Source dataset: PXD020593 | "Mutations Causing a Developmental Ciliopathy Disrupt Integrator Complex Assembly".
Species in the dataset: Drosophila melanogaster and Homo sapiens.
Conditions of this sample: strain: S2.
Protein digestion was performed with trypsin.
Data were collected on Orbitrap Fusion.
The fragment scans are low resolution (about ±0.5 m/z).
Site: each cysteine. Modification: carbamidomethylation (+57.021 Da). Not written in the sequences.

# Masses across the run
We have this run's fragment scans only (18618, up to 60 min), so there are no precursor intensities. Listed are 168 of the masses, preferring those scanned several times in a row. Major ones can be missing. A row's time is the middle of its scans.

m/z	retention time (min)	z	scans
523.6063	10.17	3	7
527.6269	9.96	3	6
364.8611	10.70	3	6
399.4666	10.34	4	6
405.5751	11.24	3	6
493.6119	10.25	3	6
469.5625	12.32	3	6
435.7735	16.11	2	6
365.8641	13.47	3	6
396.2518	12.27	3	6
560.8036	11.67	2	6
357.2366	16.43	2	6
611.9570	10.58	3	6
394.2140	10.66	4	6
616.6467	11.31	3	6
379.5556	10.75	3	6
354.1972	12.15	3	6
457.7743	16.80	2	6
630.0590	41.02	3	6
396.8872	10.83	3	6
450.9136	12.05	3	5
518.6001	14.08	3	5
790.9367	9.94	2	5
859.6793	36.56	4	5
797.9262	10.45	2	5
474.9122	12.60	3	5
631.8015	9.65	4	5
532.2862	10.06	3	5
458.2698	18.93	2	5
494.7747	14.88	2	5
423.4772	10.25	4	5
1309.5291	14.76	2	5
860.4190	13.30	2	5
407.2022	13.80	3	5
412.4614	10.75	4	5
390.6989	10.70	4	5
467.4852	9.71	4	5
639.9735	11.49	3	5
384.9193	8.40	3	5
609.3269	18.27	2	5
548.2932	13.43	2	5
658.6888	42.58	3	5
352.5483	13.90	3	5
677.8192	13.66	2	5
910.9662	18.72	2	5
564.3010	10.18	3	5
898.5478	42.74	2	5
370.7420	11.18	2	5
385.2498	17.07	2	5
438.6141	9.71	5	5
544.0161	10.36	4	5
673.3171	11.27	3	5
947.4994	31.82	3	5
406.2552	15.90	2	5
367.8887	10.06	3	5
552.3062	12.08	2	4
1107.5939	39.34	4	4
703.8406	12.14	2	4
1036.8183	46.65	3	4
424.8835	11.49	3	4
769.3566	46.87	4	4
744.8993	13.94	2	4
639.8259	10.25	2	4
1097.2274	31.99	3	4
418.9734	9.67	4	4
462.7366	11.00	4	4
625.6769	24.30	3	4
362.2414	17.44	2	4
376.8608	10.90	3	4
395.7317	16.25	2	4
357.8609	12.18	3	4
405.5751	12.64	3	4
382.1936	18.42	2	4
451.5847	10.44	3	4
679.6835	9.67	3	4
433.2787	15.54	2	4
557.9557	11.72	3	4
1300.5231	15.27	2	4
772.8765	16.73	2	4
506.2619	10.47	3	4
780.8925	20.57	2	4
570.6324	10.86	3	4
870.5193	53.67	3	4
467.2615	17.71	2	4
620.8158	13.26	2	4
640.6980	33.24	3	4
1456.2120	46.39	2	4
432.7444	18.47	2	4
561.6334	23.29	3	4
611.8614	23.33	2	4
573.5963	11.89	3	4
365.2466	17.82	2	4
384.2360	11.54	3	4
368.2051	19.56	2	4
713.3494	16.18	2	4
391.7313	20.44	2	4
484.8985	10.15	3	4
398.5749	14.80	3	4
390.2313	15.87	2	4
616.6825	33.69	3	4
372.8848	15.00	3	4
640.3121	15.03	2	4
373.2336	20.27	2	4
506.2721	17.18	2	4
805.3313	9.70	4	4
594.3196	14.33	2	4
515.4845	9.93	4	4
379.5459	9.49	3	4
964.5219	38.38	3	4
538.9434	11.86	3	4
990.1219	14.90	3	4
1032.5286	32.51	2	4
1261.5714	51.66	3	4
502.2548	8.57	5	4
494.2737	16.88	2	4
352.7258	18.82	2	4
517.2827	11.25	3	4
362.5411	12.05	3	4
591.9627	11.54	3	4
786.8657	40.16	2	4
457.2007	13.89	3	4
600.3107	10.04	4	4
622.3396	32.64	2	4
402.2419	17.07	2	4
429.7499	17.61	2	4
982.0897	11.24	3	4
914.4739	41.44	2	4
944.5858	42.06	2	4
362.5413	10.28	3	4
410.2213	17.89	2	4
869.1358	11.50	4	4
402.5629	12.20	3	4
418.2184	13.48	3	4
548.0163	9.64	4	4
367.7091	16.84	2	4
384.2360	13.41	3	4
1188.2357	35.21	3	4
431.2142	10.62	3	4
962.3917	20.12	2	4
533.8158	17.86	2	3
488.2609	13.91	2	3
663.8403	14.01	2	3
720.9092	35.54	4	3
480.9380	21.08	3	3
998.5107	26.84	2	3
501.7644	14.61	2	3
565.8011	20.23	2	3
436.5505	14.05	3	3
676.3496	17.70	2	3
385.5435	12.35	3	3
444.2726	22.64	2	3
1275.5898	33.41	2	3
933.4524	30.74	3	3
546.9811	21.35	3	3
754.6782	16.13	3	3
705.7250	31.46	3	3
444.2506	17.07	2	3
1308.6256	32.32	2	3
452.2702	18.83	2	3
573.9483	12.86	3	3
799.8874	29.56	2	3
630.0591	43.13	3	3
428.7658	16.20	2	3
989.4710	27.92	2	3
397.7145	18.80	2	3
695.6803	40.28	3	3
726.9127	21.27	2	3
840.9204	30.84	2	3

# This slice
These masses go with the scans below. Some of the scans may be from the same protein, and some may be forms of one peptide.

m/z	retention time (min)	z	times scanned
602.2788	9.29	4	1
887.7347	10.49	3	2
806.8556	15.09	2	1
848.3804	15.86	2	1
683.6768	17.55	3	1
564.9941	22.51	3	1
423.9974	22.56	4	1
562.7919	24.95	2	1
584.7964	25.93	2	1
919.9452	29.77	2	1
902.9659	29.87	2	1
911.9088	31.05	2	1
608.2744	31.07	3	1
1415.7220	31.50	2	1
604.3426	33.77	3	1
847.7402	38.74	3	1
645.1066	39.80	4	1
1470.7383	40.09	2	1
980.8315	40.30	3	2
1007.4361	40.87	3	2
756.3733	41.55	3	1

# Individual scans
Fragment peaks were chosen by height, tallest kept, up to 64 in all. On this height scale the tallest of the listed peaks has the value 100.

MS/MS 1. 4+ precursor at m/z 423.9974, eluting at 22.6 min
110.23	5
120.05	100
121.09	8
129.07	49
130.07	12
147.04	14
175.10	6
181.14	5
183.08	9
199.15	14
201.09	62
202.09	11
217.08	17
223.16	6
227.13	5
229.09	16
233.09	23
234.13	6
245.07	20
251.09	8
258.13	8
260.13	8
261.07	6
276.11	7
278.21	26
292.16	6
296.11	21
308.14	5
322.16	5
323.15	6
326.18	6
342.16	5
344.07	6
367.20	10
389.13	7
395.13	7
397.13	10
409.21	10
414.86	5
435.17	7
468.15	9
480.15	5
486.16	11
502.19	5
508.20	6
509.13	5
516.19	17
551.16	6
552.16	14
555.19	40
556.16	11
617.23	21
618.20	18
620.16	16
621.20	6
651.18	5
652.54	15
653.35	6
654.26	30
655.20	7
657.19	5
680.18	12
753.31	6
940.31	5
Hits:
1) FLKPPLDEVVSAHLK, 99%
Protein: PCI domain-containing protein 2 homolog (PCID2, Q9VTL1)
What each peak is:
120.05  imm. F
129.07  y1-H2O
555.19  y5
654.26  y6
278.21  y5^2+
233.09  a2
516.19  y14^3+ or b14^3+
199.15  y3^2+
147.04  y1
486.16  b4
556.16  y5 M+1
397.13  y3
468.15  y4
260.13  y2
389.13  b3
655.20  y6 M+1
292.16  b5^2+
753.31  y7
940.31  b8

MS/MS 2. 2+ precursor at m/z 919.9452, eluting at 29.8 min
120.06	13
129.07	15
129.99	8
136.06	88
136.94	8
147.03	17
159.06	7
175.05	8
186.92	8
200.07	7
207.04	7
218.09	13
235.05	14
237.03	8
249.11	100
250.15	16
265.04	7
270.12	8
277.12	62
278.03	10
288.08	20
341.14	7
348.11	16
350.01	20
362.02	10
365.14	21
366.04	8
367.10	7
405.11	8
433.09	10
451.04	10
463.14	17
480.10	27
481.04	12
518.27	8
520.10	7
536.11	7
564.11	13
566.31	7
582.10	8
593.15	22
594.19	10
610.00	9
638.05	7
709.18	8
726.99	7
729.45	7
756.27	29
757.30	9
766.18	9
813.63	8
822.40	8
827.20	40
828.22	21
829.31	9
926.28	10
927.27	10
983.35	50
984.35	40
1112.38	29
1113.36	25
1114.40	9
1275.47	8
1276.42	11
Hits:
1) LYADTYEGVAYLDFAK, 99%
Protein: 116 kDa U5 small nuclear ribonucleoprotein component (Dmel\CG4849, Q9VAX8)
What each peak is:
249.11  a2
136.06  imm. Y
277.12  b2
983.35  y9
827.20  y7
984.35  y9 M+1
756.27  y6
1112.38  y10
480.10  y4
1113.36  y10 M+1
593.15  y5
365.14  y3
147.03  y1
463.14  b4
348.11  b3
129.07  y1-H2O
120.06  imm. F
564.11  b5
218.09  y2
481.04  y4 M+1
926.28  y8
594.19  y5 M+1
757.30  y6 M+1
709.18  b6-H2O
1275.47  y11
536.11  a5
200.07  y2-H2O

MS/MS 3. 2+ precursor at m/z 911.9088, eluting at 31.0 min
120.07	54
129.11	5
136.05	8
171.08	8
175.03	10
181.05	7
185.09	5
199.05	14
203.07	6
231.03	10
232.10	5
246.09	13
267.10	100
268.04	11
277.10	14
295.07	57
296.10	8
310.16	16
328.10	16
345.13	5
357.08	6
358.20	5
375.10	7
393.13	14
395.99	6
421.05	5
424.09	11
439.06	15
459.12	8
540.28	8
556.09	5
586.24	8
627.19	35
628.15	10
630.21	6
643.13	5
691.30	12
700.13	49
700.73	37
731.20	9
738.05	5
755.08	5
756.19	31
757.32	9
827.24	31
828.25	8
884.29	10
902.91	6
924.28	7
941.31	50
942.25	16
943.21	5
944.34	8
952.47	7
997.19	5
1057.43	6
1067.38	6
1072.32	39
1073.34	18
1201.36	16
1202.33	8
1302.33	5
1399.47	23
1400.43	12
Hits:
1) FFEPTEMNAESFFAR, 99%
Protein: AP-2 complex subunit alpha (AP-2alpha, P91926)
What each peak is:
267.10  a2
295.07  b2
941.31  y8
700.13  y12^2+
1072.32  y9
627.19  y5
827.24  y7
756.19  y6
1399.47  y12
1073.34  y9 M+1
1201.36  y10
942.25  y8 M+1
393.13  y3
277.10  b2-H2O
246.09  y2
1400.43  y12 M+1
691.30  y12-H2O^2+
424.09  b3
628.15  y5 M+1
175.03  y1
757.32  y6 M+1
828.25  y7 M+1
1202.33  y10 M+1
540.28  y4
924.28  y8-NH3
375.10  y3-H2O
395.99  a3
902.91  precursor-H2O^2+
1067.38  b9
1302.33  y11

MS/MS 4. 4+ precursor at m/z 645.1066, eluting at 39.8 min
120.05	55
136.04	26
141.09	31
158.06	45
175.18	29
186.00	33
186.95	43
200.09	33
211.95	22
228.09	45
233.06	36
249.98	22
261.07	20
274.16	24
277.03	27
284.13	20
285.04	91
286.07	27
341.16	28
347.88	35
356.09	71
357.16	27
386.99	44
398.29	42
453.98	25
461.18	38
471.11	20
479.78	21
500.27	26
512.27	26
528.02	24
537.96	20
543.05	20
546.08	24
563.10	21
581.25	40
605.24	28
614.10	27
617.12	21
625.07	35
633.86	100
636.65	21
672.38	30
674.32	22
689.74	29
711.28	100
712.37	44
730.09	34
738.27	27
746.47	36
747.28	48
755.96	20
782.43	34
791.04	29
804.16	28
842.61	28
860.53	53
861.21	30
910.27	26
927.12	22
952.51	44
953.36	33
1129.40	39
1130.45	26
Hits:
1) NAVLFEAINLIIHSDSEPNLLVR, 99%
Protein: AP-2 complex subunit alpha (AP-2alpha, P91926)
What each peak is:
711.28  y6
633.86  y11^2+
285.04  b3
356.09  y6^2+
120.05  imm. F
860.53  y15^2+
747.28  y13^2+
712.37  y6 M+1
952.51  y17^2+
386.99  y3
1129.40  y10
186.00  b2
910.27  y8-NH3
1130.45  y10 M+1
500.27  y4
274.16  y2
674.32  b6

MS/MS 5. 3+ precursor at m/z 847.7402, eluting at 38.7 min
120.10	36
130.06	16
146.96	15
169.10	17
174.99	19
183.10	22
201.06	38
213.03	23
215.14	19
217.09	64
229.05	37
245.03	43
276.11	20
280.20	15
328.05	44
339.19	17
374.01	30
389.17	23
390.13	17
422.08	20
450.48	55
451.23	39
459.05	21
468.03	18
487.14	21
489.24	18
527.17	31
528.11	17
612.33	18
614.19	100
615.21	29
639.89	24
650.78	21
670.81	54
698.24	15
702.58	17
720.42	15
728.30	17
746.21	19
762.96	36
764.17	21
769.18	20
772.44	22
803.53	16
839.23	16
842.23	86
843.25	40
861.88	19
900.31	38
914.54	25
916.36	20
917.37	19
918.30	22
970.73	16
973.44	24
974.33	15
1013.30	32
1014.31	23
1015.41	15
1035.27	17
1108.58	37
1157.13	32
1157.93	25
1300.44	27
Hits:
1) IDPFEIFEHLPDDMPMPQLEK, 99%
Protein: Vacuolar protein sorting-associated protein 39 homolog (Vps39, Q9VEA2)
What each peak is:
614.19  y5
842.23  y7
843.25  y7 M+1
201.06  a2
1108.58  y18^2+
229.05  b2
120.10  imm. F
1013.30  b17^2+
1157.13  y19^2+
615.21  y5 M+1
1300.44  y11
973.44  y8
389.17  y3
650.78  y11^2+
276.11  y2
612.33  b10-H2O^2+
1035.27  y17^2+
728.30  y6-NH3
130.06  y1-NH3
970.73  y16^2+
146.96  y1
698.24  y12-H2O^2+ or b6-NH3
974.33  y8 M+1

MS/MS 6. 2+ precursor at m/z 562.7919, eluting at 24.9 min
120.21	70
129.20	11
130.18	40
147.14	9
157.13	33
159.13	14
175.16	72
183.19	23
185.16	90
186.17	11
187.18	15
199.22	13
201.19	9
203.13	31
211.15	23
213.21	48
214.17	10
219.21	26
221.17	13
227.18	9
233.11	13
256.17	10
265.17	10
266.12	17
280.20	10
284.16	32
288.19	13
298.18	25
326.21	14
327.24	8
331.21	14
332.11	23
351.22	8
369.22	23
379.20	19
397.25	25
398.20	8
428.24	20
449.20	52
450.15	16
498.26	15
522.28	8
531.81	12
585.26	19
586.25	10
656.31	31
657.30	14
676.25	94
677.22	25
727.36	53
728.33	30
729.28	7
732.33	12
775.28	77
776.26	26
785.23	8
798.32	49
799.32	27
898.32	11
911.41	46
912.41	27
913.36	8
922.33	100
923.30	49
Hits:
1) TTFVDCLIR, 99%
Protein: 116 kDa U5 small nuclear ribonucleoprotein component (Dmel\CG4849, Q9VAX8)
What each peak is:
922.33  y7
676.25  y5
185.16  b2-H2O
775.28  y6
175.16  y1
120.21  imm. F
449.20  b4
923.30  y7 M+1
157.13  y1-H2O
203.13  b2
776.26  y6 M+1
677.22  y5 M+1
332.11  b3-H2O
450.15  b4 M+1
288.19  y2

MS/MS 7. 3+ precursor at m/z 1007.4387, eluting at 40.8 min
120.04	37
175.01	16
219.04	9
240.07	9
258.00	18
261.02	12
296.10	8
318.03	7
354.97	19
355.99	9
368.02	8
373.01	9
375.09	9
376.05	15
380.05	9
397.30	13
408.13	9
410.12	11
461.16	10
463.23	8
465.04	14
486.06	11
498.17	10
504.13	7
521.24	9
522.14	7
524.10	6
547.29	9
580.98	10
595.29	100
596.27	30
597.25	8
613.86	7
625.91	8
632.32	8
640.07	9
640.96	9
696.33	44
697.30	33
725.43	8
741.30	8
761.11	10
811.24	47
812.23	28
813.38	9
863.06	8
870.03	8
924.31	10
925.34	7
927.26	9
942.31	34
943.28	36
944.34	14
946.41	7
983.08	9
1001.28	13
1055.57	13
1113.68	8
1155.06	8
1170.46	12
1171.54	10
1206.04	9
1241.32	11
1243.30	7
Hits:
1) EQDMQETTYDMEFMADLMDTPPLIR, 99%
Protein: 116 kDa U5 small nuclear ribonucleoprotein component (Dmel\CG4849, Q9VAX8)
What each peak is:
595.29  y5
811.24  y7
696.33  y6
120.04  imm. F
942.31  y8
596.27  y5 M+1
812.23  y7 M+1
354.97  b3-H2O
258.00  b2
175.01  y1
1001.28  precursor-H2O^3+
1055.57  y9
1170.46  y10
1241.32  b10
486.06  b4-H2O
761.11  b6
1171.54  y10 M+1
924.31  y8-H2O
498.17  y4
373.01  b3
504.13  b4

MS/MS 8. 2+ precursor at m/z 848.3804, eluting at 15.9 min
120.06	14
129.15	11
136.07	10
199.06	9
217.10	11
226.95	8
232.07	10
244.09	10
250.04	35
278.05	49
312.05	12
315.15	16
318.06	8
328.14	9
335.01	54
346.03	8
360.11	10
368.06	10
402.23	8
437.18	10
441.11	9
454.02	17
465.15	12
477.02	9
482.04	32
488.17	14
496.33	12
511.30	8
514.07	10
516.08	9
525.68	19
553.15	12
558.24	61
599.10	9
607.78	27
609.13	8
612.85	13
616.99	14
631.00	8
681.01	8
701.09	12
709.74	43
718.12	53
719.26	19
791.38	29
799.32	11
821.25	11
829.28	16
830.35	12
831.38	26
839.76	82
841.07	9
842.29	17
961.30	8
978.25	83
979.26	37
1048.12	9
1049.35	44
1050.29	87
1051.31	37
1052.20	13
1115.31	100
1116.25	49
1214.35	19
Hits:
1) NYGFVHMETEQQGR, 99%
Protein: RNA-binding protein lark (lark, Q94901)
What each peak is:
1115.31  y9
978.25  y8
839.76  precursor-H2O^2+
558.24  y9^2+
335.01  b3
718.12  b6 or y6
1116.25  y9 M+1
278.05  b2
709.74  y12^2+
979.26  y8 M+1
250.04  a2
482.04  b4
791.38  y13^2+
607.78  y10^2+
1214.35  y10
454.02  a4
120.06  imm. F
488.17  y4
553.15  a5
701.09  b6-NH3
465.15  b4-NH3
821.25  a7
232.07  y2
360.11  y3
599.10  y5-H2O
318.06  b3-NH3
681.01  y11^2+

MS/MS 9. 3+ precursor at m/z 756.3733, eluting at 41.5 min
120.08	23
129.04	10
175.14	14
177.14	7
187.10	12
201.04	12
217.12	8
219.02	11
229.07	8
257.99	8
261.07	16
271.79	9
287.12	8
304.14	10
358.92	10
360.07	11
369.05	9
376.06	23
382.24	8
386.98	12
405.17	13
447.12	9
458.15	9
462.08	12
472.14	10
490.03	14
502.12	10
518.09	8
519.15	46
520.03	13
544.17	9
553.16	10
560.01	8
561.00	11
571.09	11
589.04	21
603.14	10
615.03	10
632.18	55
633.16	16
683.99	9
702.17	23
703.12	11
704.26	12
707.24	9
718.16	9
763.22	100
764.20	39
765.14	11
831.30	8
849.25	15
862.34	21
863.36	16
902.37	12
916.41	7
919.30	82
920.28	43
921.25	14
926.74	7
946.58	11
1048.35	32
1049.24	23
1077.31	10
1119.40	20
Hits:
1) MSDGVVLFIDAAEGVMLNTER, 99%
Protein: 116 kDa U5 small nuclear ribonucleoprotein component (Dmel\CG4849, Q9VAX8)
What each peak is:
763.22  y6
919.30  y8
632.18  y5
519.15  y4
920.28  y8 M+1
764.20  y6 M+1
1048.35  y9
120.08  imm. F
702.17  b7
1049.24  y9 M+1
862.34  y7
589.04  b6
1119.40  y10
633.16  y5 M+1
849.25  b8
490.03  b5
520.03  y4 M+1
405.17  y3
462.08  a5
703.12  b7 M+1
219.02  b2
571.09  b6-H2O
304.14  y2
1077.31  b10
502.12  y4-NH3
472.14  b5-H2O
560.01  y10^2+
382.24  y6^2+
287.12  y2-NH3

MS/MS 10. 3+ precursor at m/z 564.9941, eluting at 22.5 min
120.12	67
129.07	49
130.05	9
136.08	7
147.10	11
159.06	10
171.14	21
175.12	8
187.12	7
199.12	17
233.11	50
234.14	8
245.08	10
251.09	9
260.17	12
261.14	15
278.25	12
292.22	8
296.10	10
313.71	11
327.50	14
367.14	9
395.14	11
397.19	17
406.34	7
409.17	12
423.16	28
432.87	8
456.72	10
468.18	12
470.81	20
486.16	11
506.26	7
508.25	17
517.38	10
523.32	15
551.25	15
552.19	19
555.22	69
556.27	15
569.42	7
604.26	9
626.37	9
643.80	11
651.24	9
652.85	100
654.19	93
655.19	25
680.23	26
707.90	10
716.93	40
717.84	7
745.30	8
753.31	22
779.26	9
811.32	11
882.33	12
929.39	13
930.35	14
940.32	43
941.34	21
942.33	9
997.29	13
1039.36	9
The same neutral mass as scan 1, in a different charge state and at about the same time. Shared peaks include that scan's y2, y3, y3^2+, y4, y5, y5^2+, y6 and y7.
Hits:
1) FLKPPLDEVVSAHLK, 99%
Protein: PCI domain-containing protein 2 homolog (PCID2, Q9VTL1)
What each peak is:
652.85  y12^2+
654.19  y6
555.22  y5
120.12  imm. F
233.11  a2
129.07  y1-H2O
940.32  b8
716.93  y13^2+
655.19  y6 M+1
753.31  y7
941.34  b8 M+1
470.81  b8^2+
199.12  y3^2+
397.19  y3
261.14  b2
556.27  y5 M+1
997.29  y9
278.25  y5^2+
468.18  y4
882.33  y8
260.17  y2
147.10  y1
811.32  b7
486.16  b4
604.26  y11^2+ or b11-H2O^2+
1039.36  b9
292.22  b5^2+
432.87  y8-H2O^2+
406.34  b7^2+

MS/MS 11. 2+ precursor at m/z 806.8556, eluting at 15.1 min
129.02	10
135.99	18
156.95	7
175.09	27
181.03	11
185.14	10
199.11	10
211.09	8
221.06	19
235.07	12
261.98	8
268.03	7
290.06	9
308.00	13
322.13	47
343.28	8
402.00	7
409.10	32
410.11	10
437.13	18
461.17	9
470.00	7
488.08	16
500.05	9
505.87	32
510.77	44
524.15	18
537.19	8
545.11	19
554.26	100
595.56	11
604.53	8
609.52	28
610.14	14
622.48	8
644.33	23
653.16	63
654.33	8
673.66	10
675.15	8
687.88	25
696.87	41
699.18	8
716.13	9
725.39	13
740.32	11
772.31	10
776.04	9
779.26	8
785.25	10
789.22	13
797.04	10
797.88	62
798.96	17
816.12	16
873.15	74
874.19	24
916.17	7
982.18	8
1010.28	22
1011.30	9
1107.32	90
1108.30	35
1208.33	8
Hits:
1) YGSPTPHGYEDFSR, 99%
Protein: RNA-binding protein lark (lark, Q94901)
What each peak is:
554.26  y9^2+
1107.32  y9
873.15  y7
653.16  y5
797.88  precursor-H2O^2+
696.87  y12^2+
1108.30  y9 M+1
409.10  y3
505.87  y8^2+ or b5
175.09  y1
874.19  y7 M+1
1010.28  y8
545.11  b10^2+ or y9-H2O^2+
221.06  b2
524.15  y4
437.13  y7^2+
488.08  b5-H2O
816.12  y6
308.00  b3
725.39  y13^2+
740.32  b7
797.04  b8
410.11  y3 M+1
1011.30  y8 M+1
290.06  b3-H2O
654.33  y5 M+1
1208.33  y10
261.98  y2
779.26  b8-H2O
156.95  y1-H2O

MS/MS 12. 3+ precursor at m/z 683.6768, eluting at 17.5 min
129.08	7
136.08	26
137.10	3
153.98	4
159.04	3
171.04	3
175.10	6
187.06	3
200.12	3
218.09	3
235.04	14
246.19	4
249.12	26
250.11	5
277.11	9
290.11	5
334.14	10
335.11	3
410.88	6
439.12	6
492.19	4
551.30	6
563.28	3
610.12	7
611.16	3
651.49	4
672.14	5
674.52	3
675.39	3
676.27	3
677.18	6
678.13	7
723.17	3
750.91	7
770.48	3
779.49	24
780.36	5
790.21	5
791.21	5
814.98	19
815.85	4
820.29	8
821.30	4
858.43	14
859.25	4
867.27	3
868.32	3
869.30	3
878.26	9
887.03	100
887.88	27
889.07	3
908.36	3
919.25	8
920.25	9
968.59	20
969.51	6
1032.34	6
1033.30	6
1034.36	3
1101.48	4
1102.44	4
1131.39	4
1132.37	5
Hits:
1) LYGSAGGGREPPSPLSAGGYR, 99%
Protein: RNA-binding protein lark (lark, Q94901)
What each peak is:
887.03  y19^2+
136.08  imm. Y
249.12  a2
779.49  y16^2+
968.59  y20^2+
814.98  y17^2+
858.43  y18^2+
334.14  b3
878.26  y19-H2O^2+ or y19-NH3^2+
277.11  b2
750.91  y15^2+
175.10  y1
551.30  y11^2+
1101.48  y11
1102.44  y11 M+1
492.19  b5

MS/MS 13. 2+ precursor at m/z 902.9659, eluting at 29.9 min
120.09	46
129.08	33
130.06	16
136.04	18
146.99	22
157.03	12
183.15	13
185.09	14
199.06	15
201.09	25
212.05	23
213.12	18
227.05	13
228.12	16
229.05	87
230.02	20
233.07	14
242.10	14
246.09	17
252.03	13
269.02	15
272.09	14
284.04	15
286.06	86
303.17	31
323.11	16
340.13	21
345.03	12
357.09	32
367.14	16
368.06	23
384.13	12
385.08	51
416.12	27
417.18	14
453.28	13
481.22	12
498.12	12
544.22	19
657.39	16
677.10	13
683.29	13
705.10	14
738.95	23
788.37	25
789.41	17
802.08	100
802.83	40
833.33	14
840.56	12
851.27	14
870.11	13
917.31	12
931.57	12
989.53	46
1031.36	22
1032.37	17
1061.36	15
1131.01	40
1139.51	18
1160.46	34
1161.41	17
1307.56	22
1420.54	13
Hits:
1) NNGVLFENEMLQIGVK, 99%
Protein: AP-2 complex subunit alpha (AP-2alpha, P91926)
What each peak is:
229.05  b2
286.06  b3
385.08  b4
120.09  imm. F
1160.46  y10
129.08  y1-H2O
357.09  a4
303.17  y3
416.12  y4
201.09  a2
788.37  y7
368.06  b4-NH3
212.05  b2-NH3
146.99  y1
1307.56  y11
1031.36  y9
544.22  y5
1032.37  y9 M+1
246.09  y2
1161.41  y10 M+1
657.39  y6
228.12  y2-H2O
367.14  b4-H2O
269.02  b3-NH3
1420.54  y12
498.12  b5
917.31  y8
481.22  b5-NH3

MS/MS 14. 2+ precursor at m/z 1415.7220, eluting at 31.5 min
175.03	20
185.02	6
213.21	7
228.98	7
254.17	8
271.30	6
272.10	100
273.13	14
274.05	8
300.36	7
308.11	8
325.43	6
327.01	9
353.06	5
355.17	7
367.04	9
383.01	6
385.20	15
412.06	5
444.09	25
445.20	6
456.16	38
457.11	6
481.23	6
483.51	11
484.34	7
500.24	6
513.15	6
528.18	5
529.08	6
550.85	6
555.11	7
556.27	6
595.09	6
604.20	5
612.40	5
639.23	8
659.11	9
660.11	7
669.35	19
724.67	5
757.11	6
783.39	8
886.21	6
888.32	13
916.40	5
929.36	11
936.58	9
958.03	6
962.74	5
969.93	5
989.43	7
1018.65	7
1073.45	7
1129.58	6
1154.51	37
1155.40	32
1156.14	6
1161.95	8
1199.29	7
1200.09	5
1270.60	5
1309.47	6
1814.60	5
Hits:
1) LVSALQQDYSAQDQEPQFLNVAIPR, 99%
Protein: Inactive selenide, water dikinase-like protein (Sps1, O18373)
What each peak is:
272.10  y2 or a3
456.16  y4
1154.51  y10
1155.40  y10 M+1
175.03  y1
669.35  y6
385.20  y3
929.36  y8
367.04  y3-H2O
254.17  y2-H2O
213.21  b2
457.11  y4 M+1
1309.47  y23^2+
185.02  a2
353.06  b4-H2O
612.40  b6

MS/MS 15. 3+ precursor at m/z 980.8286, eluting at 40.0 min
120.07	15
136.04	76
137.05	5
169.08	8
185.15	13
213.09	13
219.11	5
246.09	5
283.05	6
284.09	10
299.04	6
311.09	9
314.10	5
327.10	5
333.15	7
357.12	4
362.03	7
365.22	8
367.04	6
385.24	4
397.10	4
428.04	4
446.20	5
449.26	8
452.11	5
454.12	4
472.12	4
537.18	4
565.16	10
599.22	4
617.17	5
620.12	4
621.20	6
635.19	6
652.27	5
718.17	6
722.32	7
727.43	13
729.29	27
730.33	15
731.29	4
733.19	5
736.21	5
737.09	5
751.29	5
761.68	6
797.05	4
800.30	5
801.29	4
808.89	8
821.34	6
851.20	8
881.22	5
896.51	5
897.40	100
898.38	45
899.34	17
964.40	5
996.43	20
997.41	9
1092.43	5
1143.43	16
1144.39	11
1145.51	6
Hits:
1) IVTASYTDLQDYTYYFVPAPWLSVK, 99%
Protein: AP-2 complex subunit alpha (AP-2alpha, P91926)
What each peak is:
897.40  y8
136.04  imm. Y
898.38  y8 M+1
729.29  y6
996.43  y9
1143.43  y10
730.33  y6 M+1
120.07  imm. F
213.09  b2
185.15  a2
727.43  b13-H2O^2+
1144.39  y10 M+1
997.41  y9 M+1
449.26  y8^2+
365.22  y6^2+
851.20  b8
333.15  y3
635.19  b6
367.04  b4-H2O
718.17  b7-H2O
314.10  b3
800.30  y7
617.17  b6-H2O
446.20  y4
964.40  b9
246.09  y2
1092.43  b10
357.12  a4
385.24  b4
472.12  b5
454.12  b5-H2O

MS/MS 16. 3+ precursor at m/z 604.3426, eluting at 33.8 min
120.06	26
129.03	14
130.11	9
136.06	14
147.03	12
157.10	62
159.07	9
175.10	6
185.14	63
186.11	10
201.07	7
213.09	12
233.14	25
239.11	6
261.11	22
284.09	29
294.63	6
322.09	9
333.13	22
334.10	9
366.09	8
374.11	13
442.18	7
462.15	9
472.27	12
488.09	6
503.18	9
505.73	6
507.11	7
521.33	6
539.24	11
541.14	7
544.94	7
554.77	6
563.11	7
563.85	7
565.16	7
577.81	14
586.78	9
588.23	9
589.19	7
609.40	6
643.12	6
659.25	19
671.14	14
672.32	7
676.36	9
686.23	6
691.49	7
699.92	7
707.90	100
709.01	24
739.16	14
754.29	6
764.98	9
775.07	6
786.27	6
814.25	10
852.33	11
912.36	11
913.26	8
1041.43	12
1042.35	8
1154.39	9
Hits:
1) ALVIPYLEHVITEWK, 99%
Protein: Vacuolar protein sorting-associated protein 39 homolog (Vps39, Q9VEA2)
What each peak is:
707.90  y11^2+
185.14  b2
157.10  a2
284.09  b3
333.13  y2
659.25  y10^2+ or y5-NH3
577.81  y9^2+
136.06  imm. Y
129.03  y1-H2O
472.27  y11^3+
1041.43  y8
147.03  y1
912.36  y7
814.25  y13^2+
462.15  y3
159.07  imm. W
676.36  y5
1154.39  y9
1042.35  y8 M+1
563.11  y4
521.33  y8^2+

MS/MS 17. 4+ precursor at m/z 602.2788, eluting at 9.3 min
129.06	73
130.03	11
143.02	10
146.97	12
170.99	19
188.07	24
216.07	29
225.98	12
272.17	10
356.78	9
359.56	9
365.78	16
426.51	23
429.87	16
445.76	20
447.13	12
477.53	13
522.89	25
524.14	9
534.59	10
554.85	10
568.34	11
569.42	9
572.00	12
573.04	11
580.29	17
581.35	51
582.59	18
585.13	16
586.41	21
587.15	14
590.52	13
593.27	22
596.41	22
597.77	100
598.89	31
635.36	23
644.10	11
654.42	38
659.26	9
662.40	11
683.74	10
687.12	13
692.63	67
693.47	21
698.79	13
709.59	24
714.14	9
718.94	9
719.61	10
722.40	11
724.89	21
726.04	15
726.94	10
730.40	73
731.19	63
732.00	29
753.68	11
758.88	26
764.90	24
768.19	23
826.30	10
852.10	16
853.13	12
Hits:
1) NTDN(+0.98)GDGSKVEEDGEKPSVGKDK, 85%
Protein: Serrate RNA effector molecule homolog (Ars2, Q9V9K7)
What each peak is:
597.77  precursor-H2O^4+
129.06  y1-H2O
730.40  y7
692.63  y20^3+
654.42  y19^3+ or b19^3+
216.07  b2
709.59  y13^2+
188.07  a2
445.76  b9^2+
580.29  y11^2+
447.13  y4
146.97  y1

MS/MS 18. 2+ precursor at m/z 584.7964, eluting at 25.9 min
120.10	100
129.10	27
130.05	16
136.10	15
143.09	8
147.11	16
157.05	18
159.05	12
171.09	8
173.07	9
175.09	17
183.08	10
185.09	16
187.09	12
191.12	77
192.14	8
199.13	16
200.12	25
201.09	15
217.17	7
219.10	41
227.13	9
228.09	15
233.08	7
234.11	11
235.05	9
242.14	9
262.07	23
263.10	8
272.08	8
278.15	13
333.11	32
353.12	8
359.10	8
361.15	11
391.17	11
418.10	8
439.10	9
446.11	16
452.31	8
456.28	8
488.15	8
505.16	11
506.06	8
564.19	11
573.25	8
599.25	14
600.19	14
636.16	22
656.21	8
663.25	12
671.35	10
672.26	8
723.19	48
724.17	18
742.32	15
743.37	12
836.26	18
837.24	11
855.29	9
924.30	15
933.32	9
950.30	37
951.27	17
Hits:
1) AFNLSMNLMK, 99%
Protein: CD2 antigen cytoplasmic tail-binding protein 2 homolog (holn1, Q9VKV5)
What each peak is:
120.10  imm. F
191.12  a2
723.19  y6
219.10  b2
950.30  y8
333.11  b3
636.16  y5
836.26  y7
724.17  y6 M+1
951.27  y8 M+1
147.11  y1
446.11  b4
278.15  y2
837.24  y7 M+1
505.16  y4
391.17  y3
933.32  y8-NH3
488.15  y4-NH3
418.10  a4
353.12  y6-H2O^2+

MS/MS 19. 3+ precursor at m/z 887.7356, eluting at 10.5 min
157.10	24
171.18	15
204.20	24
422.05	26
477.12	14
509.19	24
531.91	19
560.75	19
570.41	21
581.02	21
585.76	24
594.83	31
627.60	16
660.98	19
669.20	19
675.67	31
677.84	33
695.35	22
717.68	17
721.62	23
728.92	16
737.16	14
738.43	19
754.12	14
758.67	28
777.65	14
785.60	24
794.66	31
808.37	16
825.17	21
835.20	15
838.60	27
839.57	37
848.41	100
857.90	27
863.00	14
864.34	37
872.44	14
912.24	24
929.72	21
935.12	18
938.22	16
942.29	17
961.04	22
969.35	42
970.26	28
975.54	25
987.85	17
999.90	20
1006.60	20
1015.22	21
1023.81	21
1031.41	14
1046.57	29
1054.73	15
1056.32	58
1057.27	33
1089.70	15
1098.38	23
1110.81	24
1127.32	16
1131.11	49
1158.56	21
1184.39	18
Hits:
1) LATGSTTSHASTSSTSGASGSSSAASSMGK, 90%
Protein: AT07979p2 (lmgB, Q9VLJ5)
What each peak is:
1056.32  y12
969.35  y11
1057.27  y12 M+1
970.26  y11 M+1
422.05  y4
912.24  y10
509.19  y5
157.10  a2
204.20  y2
825.17  y9
1015.22  y23^2+
738.43  y8
1184.39  y14
1127.32  y13

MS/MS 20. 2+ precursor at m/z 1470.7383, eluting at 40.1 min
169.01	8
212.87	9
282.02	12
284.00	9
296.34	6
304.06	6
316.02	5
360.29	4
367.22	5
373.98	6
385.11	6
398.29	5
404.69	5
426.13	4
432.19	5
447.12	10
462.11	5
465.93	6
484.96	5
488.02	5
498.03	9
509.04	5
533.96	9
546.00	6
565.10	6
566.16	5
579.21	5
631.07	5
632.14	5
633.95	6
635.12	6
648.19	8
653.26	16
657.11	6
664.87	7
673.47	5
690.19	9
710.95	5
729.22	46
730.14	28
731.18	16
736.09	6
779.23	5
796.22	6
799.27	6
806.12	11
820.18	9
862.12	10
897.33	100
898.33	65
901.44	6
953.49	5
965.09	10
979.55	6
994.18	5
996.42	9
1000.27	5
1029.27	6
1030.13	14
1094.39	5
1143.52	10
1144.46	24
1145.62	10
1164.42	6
The same neutral mass as scan 15, at another charge and at about the same time. Shared peaks include that scan's b2, b4, b6, y6, y8, y9 and y10.
Hits:
1) IVTASYTDLQDYTYYFVPAPWLSVK, 90%
Protein: AP-2 complex subunit alpha (AP-2alpha, P91926)
What each peak is:
897.33  y8
898.33  y8 M+1
729.22  y6
730.14  y6 M+1
1144.46  y19-H2O^2+
1143.52  y10
996.42  y9
212.87  b2
385.11  b4
635.12  b6
736.09  b7
316.02  y3-NH3
367.22  b4-H2O
632.14  y5

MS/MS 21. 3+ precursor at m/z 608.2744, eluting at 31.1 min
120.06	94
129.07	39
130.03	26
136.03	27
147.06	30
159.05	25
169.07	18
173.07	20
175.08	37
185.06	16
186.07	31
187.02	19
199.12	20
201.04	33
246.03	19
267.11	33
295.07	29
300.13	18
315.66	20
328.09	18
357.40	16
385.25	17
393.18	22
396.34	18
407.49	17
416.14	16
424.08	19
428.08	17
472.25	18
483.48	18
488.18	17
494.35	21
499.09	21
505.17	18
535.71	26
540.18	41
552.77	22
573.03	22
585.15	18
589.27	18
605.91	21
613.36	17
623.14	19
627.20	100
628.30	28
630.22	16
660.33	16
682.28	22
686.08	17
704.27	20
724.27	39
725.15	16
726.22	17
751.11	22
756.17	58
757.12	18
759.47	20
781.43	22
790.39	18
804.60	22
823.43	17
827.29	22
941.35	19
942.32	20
The same neutral mass as scan 3, in a different charge state and at about the same time. Shared peaks include scan 3's y1, y2, y3, y4, y5, y6, y7 and y8.
Hits:
1) FFEPTEMNAESFFAR, 99%
Protein: AP-2 complex subunit alpha (AP-2alpha, P91926)
What each peak is:
627.20  y5
120.06  imm. F
756.17  y6
540.18  y4
175.08  y1
267.11  a2
295.07  b2
628.30  y5 M+1
827.29  y7
393.18  y3
499.09  b8^2+
424.08  b3
246.03  y2
941.35  y8
757.12  y6 M+1

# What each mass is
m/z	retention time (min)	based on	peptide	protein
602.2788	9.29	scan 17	NTDN(+0.98)GDGSKVEEDGEKPSVGKDK	Ars2
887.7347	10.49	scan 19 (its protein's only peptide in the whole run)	LATGSTTSHASTSSTSGASGSSSAASSMGK	lmgB (rests on one peptide)
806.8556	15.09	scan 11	YGSPTPHGYEDFSR	lark
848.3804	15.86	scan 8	NYGFVHMETEQQGR	lark
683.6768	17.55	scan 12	LYGSAGGGREPPSPLSAGGYR	lark
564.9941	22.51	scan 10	FLKPPLDEVVSAHLK	PCID2
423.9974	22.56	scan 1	FLKPPLDEVVSAHLK	PCID2
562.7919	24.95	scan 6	TTFVDCLIR	116 kDa U5 small nuclear ribonucleoprotein component (Q9VAX8)
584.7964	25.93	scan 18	AFNLSMNLMK	holn1
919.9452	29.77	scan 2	LYADTYEGVAYLDFAK	116 kDa U5 small nuclear ribonucleoprotein component (Q9VAX8)
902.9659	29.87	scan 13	NNGVLFENEMLQIGVK	AP-2alpha
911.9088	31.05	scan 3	FFEPTEMNAESFFAR	AP-2alpha
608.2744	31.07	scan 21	FFEPTEMNAESFFAR	AP-2alpha
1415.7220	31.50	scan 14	LVSALQQDYSAQDQEPQFLNVAIPR	Sps1
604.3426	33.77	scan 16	ALVIPYLEHVITEWK	Vps39
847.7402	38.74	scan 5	IDPFEIFEHLPDDMPMPQLEK	Vps39
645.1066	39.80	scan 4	NAVLFEAINLIIHSDSEPNLLVR	AP-2alpha
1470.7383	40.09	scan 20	IVTASYTDLQDYTYYFVPAPWLSVK	AP-2alpha
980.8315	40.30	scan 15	IVTASYTDLQDYTYYFVPAPWLSVK	AP-2alpha
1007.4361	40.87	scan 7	EQDMQETTYDMEFMADLMDTPPLIR	116 kDa U5 small nuclear ribonucleoprotein component (Q9VAX8)
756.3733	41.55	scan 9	MSDGVVLFIDAAEGVMLNTER	116 kDa U5 small nuclear ribonucleoprotein component (Q9VAX8)

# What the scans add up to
- Scans 2, 6, 7 and 9: 4 peptides of 116 kDa U5 small nuclear ribonucleoprotein component (Dmel\CG4849, Q9VAX8). These scans cover residues 108-132, 145-153, 223-243 and 329-344 of its 975 residues.
- Scans 3, 4, 13, 15, 20 and 21: 4 peptides of AP-2 complex subunit alpha (AP-2alpha, P91926). These scans cover residues 235-259, 307-329, 714-729 and 827-841 of its 940 residues.
- Scans 5 and 16: 2 peptides of Vacuolar protein sorting-associated protein 39 homolog (Vps39, Q9VEA2). These scans cover residues 600-614 and 769-789 of its 876 residues.
- Scans 8, 11 and 12: 3 peptides of RNA-binding protein lark (lark, Q94901). These scans cover residues 41-54, 186-206 and 313-326 of its 352 residues.